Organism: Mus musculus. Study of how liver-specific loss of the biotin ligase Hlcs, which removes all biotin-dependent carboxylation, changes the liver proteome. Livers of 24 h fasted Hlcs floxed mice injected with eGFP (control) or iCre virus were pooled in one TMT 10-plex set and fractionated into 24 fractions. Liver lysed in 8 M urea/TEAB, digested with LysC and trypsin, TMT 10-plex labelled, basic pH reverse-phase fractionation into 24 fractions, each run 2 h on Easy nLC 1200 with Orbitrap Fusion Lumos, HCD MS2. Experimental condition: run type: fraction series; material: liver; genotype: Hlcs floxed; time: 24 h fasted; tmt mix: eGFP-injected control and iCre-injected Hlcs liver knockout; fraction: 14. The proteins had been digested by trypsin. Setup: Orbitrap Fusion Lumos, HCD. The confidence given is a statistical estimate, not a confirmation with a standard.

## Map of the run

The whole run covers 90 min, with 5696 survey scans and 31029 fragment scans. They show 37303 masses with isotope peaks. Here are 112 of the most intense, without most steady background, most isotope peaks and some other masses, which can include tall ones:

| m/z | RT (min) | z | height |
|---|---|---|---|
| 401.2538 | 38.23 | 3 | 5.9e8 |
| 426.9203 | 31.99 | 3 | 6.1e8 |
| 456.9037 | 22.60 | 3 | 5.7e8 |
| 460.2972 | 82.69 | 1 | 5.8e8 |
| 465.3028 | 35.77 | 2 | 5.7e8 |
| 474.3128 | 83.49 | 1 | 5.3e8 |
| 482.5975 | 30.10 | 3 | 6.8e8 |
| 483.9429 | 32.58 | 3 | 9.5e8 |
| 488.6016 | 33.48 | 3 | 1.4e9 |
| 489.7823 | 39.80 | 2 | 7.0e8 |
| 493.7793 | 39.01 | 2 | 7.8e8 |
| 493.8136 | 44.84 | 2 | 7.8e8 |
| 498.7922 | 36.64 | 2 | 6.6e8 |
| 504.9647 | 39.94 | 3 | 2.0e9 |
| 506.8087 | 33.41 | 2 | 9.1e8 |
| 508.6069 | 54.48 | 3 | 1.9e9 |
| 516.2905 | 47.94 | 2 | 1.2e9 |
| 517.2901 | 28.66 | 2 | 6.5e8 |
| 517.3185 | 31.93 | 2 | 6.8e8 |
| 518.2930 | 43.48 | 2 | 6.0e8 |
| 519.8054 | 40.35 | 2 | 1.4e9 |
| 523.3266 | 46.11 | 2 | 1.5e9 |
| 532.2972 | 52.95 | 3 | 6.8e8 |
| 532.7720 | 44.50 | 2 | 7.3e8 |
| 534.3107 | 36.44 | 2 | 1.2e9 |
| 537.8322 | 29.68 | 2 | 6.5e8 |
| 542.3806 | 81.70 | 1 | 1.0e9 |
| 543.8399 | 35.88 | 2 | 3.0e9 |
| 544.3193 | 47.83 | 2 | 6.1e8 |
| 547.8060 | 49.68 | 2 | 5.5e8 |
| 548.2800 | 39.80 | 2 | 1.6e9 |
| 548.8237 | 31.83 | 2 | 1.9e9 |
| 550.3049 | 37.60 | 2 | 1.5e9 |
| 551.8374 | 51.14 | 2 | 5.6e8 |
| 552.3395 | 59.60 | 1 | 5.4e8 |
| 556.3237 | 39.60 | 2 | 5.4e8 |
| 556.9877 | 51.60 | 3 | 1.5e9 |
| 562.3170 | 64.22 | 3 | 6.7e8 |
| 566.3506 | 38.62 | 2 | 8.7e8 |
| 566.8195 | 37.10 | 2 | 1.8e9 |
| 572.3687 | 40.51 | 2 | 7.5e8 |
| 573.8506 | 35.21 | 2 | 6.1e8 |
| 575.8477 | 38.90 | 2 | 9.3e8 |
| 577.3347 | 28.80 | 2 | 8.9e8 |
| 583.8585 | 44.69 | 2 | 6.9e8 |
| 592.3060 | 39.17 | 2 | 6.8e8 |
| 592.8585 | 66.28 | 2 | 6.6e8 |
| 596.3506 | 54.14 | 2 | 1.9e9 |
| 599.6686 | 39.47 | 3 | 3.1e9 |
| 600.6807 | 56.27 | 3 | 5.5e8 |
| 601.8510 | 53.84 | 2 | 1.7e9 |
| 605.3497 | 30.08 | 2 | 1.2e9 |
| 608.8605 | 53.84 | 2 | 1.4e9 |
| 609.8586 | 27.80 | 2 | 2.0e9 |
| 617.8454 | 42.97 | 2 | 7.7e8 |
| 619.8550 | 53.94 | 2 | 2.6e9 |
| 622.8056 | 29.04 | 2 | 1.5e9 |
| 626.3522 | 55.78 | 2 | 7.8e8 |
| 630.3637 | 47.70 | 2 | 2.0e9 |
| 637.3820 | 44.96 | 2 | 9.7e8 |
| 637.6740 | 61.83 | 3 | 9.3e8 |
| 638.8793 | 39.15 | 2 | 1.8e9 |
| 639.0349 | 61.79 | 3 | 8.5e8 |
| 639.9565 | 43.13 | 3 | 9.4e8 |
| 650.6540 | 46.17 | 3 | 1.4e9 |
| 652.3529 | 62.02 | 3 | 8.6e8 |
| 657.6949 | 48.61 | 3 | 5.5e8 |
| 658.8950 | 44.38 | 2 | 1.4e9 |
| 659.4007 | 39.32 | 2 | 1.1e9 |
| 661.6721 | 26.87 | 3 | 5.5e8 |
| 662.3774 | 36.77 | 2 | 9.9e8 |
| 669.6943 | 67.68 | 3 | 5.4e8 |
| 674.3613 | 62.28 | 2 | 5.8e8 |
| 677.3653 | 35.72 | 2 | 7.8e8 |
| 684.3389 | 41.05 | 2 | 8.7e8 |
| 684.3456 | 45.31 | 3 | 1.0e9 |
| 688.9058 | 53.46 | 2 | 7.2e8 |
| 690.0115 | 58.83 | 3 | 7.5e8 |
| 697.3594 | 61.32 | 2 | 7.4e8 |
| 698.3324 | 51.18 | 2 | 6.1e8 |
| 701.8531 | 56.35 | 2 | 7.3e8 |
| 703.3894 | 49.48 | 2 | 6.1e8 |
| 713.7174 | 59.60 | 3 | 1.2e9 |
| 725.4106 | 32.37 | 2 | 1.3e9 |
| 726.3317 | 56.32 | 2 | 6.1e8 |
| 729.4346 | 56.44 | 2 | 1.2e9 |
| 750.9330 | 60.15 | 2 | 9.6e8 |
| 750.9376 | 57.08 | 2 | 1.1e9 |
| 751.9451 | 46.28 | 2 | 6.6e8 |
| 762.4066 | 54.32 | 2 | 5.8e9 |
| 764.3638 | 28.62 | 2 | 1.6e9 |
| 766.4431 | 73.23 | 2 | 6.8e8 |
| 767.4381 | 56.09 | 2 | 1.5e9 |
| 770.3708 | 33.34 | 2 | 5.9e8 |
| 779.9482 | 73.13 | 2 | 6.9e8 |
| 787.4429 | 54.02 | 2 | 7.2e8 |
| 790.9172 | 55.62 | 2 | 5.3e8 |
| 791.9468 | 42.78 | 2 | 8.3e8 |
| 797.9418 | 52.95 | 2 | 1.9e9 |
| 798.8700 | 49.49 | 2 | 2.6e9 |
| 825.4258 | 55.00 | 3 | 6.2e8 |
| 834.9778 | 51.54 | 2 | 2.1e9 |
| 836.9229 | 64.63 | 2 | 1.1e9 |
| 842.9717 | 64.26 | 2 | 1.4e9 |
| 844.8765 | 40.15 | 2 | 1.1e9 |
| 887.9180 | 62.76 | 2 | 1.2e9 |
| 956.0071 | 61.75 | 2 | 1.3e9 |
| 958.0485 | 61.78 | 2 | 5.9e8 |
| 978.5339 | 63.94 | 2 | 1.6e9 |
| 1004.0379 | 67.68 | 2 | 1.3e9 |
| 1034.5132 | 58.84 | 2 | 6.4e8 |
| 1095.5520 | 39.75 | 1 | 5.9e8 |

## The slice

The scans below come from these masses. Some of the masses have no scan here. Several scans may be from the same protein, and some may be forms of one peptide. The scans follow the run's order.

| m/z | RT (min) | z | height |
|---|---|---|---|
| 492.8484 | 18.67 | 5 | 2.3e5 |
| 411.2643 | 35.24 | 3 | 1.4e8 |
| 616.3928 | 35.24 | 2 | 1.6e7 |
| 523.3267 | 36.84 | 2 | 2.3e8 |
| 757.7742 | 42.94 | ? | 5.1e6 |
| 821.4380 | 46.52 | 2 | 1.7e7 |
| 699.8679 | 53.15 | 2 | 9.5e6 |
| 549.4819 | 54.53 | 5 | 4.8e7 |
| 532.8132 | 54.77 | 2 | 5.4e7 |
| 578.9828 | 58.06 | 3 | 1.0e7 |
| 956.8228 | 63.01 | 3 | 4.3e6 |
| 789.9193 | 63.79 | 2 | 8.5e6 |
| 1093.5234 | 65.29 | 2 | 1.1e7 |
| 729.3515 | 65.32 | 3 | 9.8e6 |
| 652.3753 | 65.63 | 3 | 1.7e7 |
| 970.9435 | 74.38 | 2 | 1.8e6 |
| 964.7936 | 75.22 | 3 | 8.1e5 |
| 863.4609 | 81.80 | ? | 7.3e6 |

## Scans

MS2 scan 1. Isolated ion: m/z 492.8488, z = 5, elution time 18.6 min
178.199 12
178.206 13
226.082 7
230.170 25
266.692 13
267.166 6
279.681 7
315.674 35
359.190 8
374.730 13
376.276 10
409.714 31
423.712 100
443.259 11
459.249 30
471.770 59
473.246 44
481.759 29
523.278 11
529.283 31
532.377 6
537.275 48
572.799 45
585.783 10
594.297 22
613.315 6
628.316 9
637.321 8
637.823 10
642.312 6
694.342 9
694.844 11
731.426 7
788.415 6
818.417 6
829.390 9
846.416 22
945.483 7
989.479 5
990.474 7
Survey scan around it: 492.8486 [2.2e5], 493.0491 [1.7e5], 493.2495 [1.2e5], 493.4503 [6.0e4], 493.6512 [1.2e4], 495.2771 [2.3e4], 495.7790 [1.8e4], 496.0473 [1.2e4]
Annotation: y1 376.276, y2 532.377, y2(2+) 266.692, y4(2+) 374.730, y5(2+) 443.259, y6(2+) 471.770, y7(2+) 529.283, y8(2+) 572.799, y9(2+) 637.321, y10(2+) 694.342, b3(2+) 315.674, b4(2+) 359.190, b5 846.416, b5(2+) 423.712, b6 945.483, b6(2+) 473.246, b7(2+) 537.275, b8(2+) 594.297, y4-NH3 731.426, y9-H2O(2+) 628.316, b3-NH3 613.315, b5-NH3 829.390, b8-NH3(2+) 585.783, a5 818.417, whole tag 230.170, y9(2+) isotope 637.823, y10(2+) isotope 694.844
Best hit: [TMT6plex]-REDSEVQNESDGHTDRK[TMT6plex]
ID confidence: 99%
Source protein: Protein IWS1 homolog (Iws1, Q8C1D8)

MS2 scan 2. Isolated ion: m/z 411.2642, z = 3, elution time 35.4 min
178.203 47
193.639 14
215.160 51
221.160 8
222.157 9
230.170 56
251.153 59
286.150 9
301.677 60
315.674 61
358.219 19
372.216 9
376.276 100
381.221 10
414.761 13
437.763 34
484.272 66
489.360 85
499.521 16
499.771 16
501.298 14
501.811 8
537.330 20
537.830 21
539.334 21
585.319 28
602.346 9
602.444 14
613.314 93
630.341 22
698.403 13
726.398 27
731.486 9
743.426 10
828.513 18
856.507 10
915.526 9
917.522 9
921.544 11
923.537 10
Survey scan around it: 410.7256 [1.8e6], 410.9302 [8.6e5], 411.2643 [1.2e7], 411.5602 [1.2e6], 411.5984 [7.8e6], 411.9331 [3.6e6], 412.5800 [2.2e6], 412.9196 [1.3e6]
Annotation: y1 376.276, y2 489.360, y3 602.444, b4 630.341, b5 743.426, b6 856.507, b4-NH3 613.314, b5-NH3 726.398, a4 602.346, a6 828.513, whole tag 230.170
Best hit: [TMT6plex]-NTQGILK[TMT6plex]
ID confidence: 85%
Source protein: Myosin-2 (Myh2, G3UW82) (or a close relative)

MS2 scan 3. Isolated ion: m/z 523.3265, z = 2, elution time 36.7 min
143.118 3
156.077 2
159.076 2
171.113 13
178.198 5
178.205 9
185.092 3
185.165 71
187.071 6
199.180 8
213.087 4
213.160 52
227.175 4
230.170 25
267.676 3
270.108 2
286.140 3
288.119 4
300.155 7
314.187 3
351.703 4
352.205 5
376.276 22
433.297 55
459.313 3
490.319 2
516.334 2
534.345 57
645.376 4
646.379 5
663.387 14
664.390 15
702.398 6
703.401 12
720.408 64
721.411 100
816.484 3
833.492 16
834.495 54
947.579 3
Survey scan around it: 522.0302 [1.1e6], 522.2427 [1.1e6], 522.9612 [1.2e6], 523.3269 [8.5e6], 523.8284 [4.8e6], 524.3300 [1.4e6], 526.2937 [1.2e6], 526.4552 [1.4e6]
Annotation: y1 376.276, y2 433.297, y3 534.345, y4 663.387, y5 720.408, y6 833.492, b2 213.160, y3-H2O 516.334, y4-H2O 645.376, y5-H2O 702.398, y5-H2O(2+) 351.703, a2 185.165, int(LG-CO) 143.118, int(TG) 159.076, int(LG) 171.113, int(GE) 187.071, int(LL-CO) 199.180, int(LL) 227.175, int(GET-H2O) 270.108, int(GET) 288.119, int(LGE) 300.155, whole tag 230.170
Best hit: VLLGETGK[TMT6plex]
ID confidence: 99%
Source protein: Small ribosomal subunit protein uS17 (Rps11, P62281)

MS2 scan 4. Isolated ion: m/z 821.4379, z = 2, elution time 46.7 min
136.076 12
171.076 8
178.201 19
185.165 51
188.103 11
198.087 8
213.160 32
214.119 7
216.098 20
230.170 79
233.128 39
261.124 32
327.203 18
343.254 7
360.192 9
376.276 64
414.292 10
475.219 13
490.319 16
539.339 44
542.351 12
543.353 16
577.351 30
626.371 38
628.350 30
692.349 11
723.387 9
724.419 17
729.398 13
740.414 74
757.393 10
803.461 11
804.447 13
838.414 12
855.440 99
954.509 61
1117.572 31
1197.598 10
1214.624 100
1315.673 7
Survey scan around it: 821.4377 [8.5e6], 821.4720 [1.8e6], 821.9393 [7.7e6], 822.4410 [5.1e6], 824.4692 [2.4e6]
Annotation: y1 376.276, y2 539.339, y3 626.371, y4 740.414, y5 855.440, y6 954.509, y7 1117.572, y8 1214.624, y9 1315.673, b2 213.160, b3 327.203, y4-NH3 723.387, y5-NH3 838.414, y8-NH3 1197.598, a2 185.165, int(NT-CO) 188.103, int(NT-H2O) 198.087, int(VN) 214.119, int(NT) 216.098, int(PY-CO) 233.128, int(PY) 261.124, int(PYV) 360.192, int(PYVD) 475.219, Y immonium 136.076, whole tag 230.170
Best hit: LVNTPYVDNSYK[TMT6plex]
ID confidence: 99%
Source protein: Serine beta-lactamase-like protein LACTB, mitochondrial (Lactb, Q9EP89)

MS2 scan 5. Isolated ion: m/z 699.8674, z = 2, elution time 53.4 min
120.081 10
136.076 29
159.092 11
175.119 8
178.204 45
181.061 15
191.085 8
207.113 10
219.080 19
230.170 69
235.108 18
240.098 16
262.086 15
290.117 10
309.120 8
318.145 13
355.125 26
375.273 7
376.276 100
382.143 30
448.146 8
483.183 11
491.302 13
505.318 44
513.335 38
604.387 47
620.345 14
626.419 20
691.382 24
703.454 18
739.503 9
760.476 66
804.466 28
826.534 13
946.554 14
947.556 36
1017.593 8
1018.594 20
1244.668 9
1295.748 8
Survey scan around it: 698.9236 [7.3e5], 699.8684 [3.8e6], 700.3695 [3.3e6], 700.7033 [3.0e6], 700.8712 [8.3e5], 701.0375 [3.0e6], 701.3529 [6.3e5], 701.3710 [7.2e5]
Annotation: y1 376.276, y2 505.318, y3 604.387, y4 703.454, y5 760.476, y6 946.554, y7 1017.593, b2 235.108, b3 382.143, b3-CH4SO 318.145, a2 207.113, int(AM[Oxidation]-CO) 191.085, int(AM[Oxidation]) 219.080, int(AM[Oxidation]A) 290.117, Y immonium 136.076, W immonium 159.092, whole tag 230.170
Best hit: YAM[Oxidation]AWGVVEK[TMT6plex]
ID confidence: 99%
Source protein: Serine beta-lactamase-like protein LACTB, mitochondrial (Lactb, Q9EP89)

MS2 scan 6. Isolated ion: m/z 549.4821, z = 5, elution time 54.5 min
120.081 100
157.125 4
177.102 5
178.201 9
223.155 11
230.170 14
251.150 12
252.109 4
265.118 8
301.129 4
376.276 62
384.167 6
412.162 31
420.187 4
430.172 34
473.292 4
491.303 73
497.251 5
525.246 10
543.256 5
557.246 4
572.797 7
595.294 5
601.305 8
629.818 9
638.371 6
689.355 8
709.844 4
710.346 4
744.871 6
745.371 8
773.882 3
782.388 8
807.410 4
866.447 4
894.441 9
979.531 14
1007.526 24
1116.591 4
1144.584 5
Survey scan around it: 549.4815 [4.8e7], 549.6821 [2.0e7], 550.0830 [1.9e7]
Annotation: y1 376.276, y2 491.303, y3 638.371, b3 430.172, b4 543.256, y2-H2O 473.292, y11-NH3(2+) 689.355, b3-H2O 412.162, b4-H2O 525.246, b12-H2O(2+) 709.844, a2 265.118, int(HL-CO) 223.155, int(HL) 251.150, int(HGG) 252.109, int(YH) 301.129, F immonium 120.081, whole tag 230.170, b12-H2O(2+) isotope 710.346
Best hit: EYHLPVNREPNSLHGGFTGFDK[TMT6plex]
ID confidence: 60%
Source protein: Galactose mutarotase (Galm, Q8K157), if the peptide is right

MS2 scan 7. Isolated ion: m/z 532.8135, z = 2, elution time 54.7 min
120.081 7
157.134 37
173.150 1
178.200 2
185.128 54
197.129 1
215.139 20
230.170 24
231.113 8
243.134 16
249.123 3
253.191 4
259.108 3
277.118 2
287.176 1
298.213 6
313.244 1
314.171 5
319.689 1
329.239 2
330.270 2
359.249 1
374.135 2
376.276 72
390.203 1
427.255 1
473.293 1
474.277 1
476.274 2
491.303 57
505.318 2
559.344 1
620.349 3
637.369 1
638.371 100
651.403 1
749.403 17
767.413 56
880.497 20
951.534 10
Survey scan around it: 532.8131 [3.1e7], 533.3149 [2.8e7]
Annotation: y1 376.276, y2 491.303, y3 638.371, y4 767.413, y5 880.497, y6 951.534, y6(2+) 476.274, b2 185.128, b3 298.213, b4 427.255, y1-NH3 359.249, y2-H2O 473.293, y2-NH3 474.277, y4-H2O 749.403, a2 157.134, int(LE-CO) 215.139, int(LE) 243.134, int(EF-CO) 249.123, int(EF-H2O) 259.108, int(EF) 277.118, int(ALE) 314.171, int(LEF) 390.203, F immonium 120.081, whole tag 230.170
Best hit: IALEFDK[TMT6plex]
ID confidence: 99%
Source protein: Serine beta-lactamase-like protein LACTB, mitochondrial (Lactb, Q9EP89)

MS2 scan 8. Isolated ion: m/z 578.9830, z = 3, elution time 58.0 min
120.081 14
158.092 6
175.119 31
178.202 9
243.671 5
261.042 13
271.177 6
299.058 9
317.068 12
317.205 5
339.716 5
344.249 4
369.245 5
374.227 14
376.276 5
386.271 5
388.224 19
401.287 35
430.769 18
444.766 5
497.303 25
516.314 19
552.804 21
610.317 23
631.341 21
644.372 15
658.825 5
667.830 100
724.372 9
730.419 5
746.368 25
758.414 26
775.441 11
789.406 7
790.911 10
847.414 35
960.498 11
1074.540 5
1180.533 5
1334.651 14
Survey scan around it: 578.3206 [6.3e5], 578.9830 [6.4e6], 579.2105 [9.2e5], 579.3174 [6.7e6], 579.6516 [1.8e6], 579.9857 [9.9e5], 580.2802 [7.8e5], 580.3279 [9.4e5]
Annotation: y1 175.119, y3 401.287, y4 516.314, y5 631.341, y6 746.368, y7 847.414, y8 960.498, y9 1074.540, b1 386.271, b4 775.441, b4(2+) 388.224, b5(2+) 444.766, b7(2+) 552.804, b8(2+) 610.317, b9 1334.651, b9(2+) 667.830, b10(2+) 724.372, y1-NH3 158.092, y2-NH3 271.177, b2-NH3 497.303, b3-NH3 644.372, b4-NH3 758.414, b9-H2O(2+) 658.825, F immonium 120.081
Best hit: [TMT6plex]-RQFNLTDDDLLR
ID confidence: 99%
Source protein: 1,4-alpha-glucan-branching enzyme (Gbe1, Q9D6Y9)

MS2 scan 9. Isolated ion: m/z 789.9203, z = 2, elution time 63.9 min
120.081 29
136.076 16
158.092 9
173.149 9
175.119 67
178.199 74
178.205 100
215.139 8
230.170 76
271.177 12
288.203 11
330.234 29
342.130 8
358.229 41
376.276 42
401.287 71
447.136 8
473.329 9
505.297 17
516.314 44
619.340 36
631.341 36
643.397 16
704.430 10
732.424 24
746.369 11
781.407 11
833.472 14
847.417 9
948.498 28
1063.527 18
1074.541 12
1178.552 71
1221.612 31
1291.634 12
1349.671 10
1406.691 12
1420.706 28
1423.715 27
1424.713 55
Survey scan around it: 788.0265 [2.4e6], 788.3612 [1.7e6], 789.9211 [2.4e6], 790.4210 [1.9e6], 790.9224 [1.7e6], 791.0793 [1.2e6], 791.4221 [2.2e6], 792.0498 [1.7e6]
Relative to scan 8, the neutral mass is about 156.10 Da lighter. The peaks in common include scan 8's y1, y3, y4, y5, y6, y7 and y9. Shifted by that mass: that scan's b4 to 619.340 (b3 here), b9 to 1178.552 (b8 here).
Annotation: y1 175.119, y2 288.203, y3 401.287, y4 516.314, y5 631.341, y6 746.369, y7 847.417, y9 1074.541, y10 1221.612, b1 358.229, b2 505.297, b3 619.340, b4 732.424, b5 833.472, b6 948.498, b7 1063.527, b8 1178.552, b9 1291.634, y1-NH3 158.092, y2-NH3 271.177, a1 330.234, a4 704.430, precursor-NH3(2+) 781.407, int(LT) 215.139, int(TDDD) 447.136, F immonium 120.081, whole tag 230.170
Best hit: [TMT6plex]-QFNLTDDDLLR
ID confidence: 99%
Source protein: 1,4-alpha-glucan-branching enzyme (Gbe1, Q9D6Y9)

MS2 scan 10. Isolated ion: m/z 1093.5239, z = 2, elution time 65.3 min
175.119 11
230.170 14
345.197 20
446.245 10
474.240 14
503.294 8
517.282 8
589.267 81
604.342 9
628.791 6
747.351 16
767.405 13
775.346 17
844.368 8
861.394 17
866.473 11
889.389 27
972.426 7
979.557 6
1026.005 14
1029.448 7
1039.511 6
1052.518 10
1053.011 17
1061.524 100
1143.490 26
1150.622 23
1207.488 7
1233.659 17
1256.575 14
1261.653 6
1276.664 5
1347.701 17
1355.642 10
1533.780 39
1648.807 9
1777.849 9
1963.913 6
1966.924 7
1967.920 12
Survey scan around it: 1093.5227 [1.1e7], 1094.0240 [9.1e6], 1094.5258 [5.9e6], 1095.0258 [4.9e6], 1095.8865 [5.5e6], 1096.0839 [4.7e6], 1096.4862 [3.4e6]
Annotation: y1 175.119, y4 503.294, y5 604.342, y6 767.405, y7 866.473, y8 979.557, y10 1150.622, b1 345.197, b2 474.240, b3 589.267, b4 775.346, b5 889.389, b8 1207.488, y11-CH4SO 1233.659, y12-CH4SO 1347.701, y13-CH4SO 1533.780, y14-CH4SO 1648.807, y15-CH4SO 1777.849, b6-CH4SO 972.426, b7-CH4SO 1029.448, b8-CH4SO 1143.490, b9-CH4SO 1256.575, b10-CH4SO 1355.642, a2 446.245, a4 747.351, a5 861.394, precursor-CH4SO(2+) 1061.524, whole tag 230.170
Best hit: [TMT6plex]-DEDWNM[Oxidation]GNIVYTLTNR
ID confidence: 99%
Source protein: 1,4-alpha-glucan-branching enzyme (Gbe1, Q9D6Y9)

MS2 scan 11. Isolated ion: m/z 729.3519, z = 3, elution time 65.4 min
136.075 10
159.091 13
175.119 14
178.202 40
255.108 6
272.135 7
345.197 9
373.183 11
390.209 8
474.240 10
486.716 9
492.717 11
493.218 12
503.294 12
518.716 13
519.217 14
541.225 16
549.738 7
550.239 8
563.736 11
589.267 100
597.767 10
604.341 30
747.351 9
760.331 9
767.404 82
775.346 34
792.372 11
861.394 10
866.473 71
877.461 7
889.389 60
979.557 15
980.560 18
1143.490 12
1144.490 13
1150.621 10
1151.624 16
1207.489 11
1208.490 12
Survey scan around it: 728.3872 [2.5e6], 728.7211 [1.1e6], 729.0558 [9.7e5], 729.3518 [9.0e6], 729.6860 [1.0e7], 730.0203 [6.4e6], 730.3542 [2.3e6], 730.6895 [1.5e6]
Same neutral mass as scan 10, in a different charge state and at about the same time. Recurring here: that scan's b8, y1, y4, y5, y6, y7, y8 and y10.
Annotation: y1 175.119, y3 390.209, y4 503.294, y5 604.341, y6 767.404, y7 866.473, y8 979.557, y10 1150.621, b1 345.197, b2 474.240, b3 589.267, b4 775.346, b5 889.389, b8 1207.489, y2-NH3 272.135, y3-NH3 373.183, b8-CH4SO 1143.490, a4 747.351, a5 861.394, Y immonium 136.075, W immonium 159.091, y8 isotope 980.560, b8-CH4SO isotope 1144.490, b8 isotope 1208.490
Best hit: [TMT6plex]-DEDWNM[Oxidation]GNIVYTLTNR
ID confidence: 99%
Source protein: 1,4-alpha-glucan-branching enzyme (Gbe1, Q9D6Y9)

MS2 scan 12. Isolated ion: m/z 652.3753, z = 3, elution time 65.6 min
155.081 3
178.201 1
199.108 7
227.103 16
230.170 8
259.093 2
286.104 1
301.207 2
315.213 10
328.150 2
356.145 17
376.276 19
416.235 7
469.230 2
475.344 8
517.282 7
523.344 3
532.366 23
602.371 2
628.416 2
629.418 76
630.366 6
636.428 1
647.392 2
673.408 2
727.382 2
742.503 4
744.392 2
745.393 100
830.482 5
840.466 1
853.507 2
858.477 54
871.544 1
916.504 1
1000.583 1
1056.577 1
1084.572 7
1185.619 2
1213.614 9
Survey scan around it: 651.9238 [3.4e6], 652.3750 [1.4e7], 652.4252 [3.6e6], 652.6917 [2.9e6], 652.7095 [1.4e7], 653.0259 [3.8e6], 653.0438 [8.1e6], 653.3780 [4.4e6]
Annotation: y1 376.276, y2 475.344, y3 532.366, y4 629.418, y4(2+) 315.213, y5 742.503, y6 871.544, y7 1000.583, b1 301.207, b2 416.235, b3 517.282, b4 630.366, b5 745.393, b6 858.477, b8 1084.572, b9 1213.614, b5-H2O 727.382, b6-H2O 840.466, a4 602.371, a6 830.482, a8 1056.577, a9 1185.619, int(PG) 155.081, int(PE-CO) 199.108, int(PE) 227.103, int(EE) 259.093, int(PEE) 356.145, int(LPEE) 469.230, whole tag 230.170
Best hit: [TMT6plex]-ADTLDLPEELPGVK[TMT6plex]
ID confidence: 99%
Source protein: Methylmalonyl-CoA mutase, mitochondrial (Mmut, P16332)

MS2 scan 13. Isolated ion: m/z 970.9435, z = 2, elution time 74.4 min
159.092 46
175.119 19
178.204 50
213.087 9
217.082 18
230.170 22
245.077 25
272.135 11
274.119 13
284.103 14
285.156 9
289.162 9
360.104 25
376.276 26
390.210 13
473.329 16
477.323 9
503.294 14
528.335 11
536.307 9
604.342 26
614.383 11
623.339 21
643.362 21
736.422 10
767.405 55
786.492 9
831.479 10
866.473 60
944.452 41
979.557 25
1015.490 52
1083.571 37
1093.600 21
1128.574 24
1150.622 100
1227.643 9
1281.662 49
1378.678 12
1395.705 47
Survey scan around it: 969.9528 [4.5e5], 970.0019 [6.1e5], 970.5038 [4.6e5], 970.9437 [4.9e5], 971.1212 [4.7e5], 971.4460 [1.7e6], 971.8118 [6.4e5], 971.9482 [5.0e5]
Compared with scan 10, this peptide measures about 245.16 Da lighter. The peaks in common include that scan's y1, y4, y5, y6, y7, y8 and y10.
Annotation: y1 175.119, y2 289.162, y3 390.210, y4 503.294, y5 604.342, y6 767.405, y7 866.473, y8 979.557, y9 1093.600, y10 1150.622, y11 1281.662, y12 1395.705, b2 245.077, b3 360.104, y2-NH3 272.135, y12-NH3 1378.678, a2 217.082, int(GNI) 285.156, W immonium 159.092
Best hit: DEDWNMGNIVYTLTNR
ID confidence: 99%
Source protein: 1,4-alpha-glucan-branching enzyme (Gbe1, Q9D6Y9)

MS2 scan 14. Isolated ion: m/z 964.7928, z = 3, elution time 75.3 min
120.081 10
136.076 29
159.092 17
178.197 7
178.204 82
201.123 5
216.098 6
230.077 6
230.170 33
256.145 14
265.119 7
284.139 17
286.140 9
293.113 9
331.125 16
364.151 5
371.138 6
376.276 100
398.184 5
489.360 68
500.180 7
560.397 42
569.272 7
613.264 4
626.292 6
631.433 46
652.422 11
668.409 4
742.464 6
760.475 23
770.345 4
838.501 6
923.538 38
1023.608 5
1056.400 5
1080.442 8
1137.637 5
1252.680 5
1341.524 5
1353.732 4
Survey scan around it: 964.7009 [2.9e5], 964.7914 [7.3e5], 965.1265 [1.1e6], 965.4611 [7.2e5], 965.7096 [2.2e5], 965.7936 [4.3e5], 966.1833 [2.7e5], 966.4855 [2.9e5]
Annotation: y1 376.276, y2 489.360, y3 560.397, y4 631.433, y5 760.475, y6 923.538, y8 1137.637, b3 286.140, b5 569.272, b6 626.292, b8 770.345, b10 1080.442, y5-H2O 742.464, int(SL) 201.123, int(TN) 216.098, int(ND) 230.077, int(PW-CO) 256.145, int(YE-CO) 265.119, int(PW) 284.139, int(YE) 293.113, int(TND) 331.125, int(YEA) 364.151, int(PWGG) 398.184, Y immonium 136.076, W immonium 159.092, whole tag 230.170
Best hit: VADPWGGSYM[Oxidation]MESLTNDVYEAALK[TMT6plex]
ID confidence: 85%
Close rivals: VADPWGGSYMM[Oxidation]ESLTNDVYEAALK[TMT6plex] (confidence 15%)
The site of the modification is ambiguous.
Source protein: Methylmalonyl-CoA mutase, mitochondrial (Mmut, P16332)

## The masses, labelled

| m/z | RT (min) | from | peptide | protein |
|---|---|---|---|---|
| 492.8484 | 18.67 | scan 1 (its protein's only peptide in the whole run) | [TMT6plex]-REDSEVQNESDGHTDRK[TMT6plex] | Iws1 (rests on one peptide) |
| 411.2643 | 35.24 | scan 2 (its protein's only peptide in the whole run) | [TMT6plex]-NTQGILK[TMT6plex] | Myh2 (or a close relative) (rests on one peptide) |
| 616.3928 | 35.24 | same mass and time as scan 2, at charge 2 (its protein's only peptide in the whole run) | [TMT6plex]-NTQGILK[TMT6plex] | Myh2 (or a close relative) (rests on one peptide) |
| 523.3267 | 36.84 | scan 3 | VLLGETGK[TMT6plex] | Rps11 |
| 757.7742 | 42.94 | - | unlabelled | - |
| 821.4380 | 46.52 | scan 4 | LVNTPYVDNSYK[TMT6plex] | Lactb |
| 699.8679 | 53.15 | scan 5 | YAM[Oxidation]AWGVVEK[TMT6plex] | Lactb |
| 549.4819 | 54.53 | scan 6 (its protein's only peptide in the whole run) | EYHLPVNREPNSLHGGFTGFDK[TMT6plex] (uncertain) | Galm, if the peptide is right (rests on one peptide) |
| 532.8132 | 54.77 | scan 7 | IALEFDK[TMT6plex] | Lactb |
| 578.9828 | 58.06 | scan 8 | [TMT6plex]-RQFNLTDDDLLR | Gbe1 |
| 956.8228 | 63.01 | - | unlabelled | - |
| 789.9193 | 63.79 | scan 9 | [TMT6plex]-QFNLTDDDLLR | Gbe1 |
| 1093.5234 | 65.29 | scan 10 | [TMT6plex]-DEDWNM[Oxidation]GNIVYTLTNR | Gbe1 |
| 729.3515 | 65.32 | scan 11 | [TMT6plex]-DEDWNM[Oxidation]GNIVYTLTNR | Gbe1 |
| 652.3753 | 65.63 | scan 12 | [TMT6plex]-ADTLDLPEELPGVK[TMT6plex] | Mmut |
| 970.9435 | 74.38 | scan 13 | DEDWNMGNIVYTLTNR | Gbe1 |
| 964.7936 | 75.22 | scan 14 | VADPWGGSYM[Oxidation]MESLTNDVYEAALK[TMT6plex] (site uncertain) | Mmut |
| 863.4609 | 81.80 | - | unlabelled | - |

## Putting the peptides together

- Scans 4, 5 and 7: 3 peptides of Serine beta-lactamase-like protein LACTB, mitochondrial (Lactb, Q9EP89). These scans cover residues 387-398, 464-473 and 541-547 of its 551 residues.
- Scans 8, 9, 10, 11 and 13: 3 peptides of 1,4-alpha-glucan-branching enzyme (Gbe1, Q9D6Y9). These scans cover residues 452-467 and 565-576 of its 702 residues.
- Scans 12 and 14: 2 peptides of Methylmalonyl-CoA mutase, mitochondrial (Mmut, P16332). These scans cover residues 74-87 and 419-442 of its 748 residues.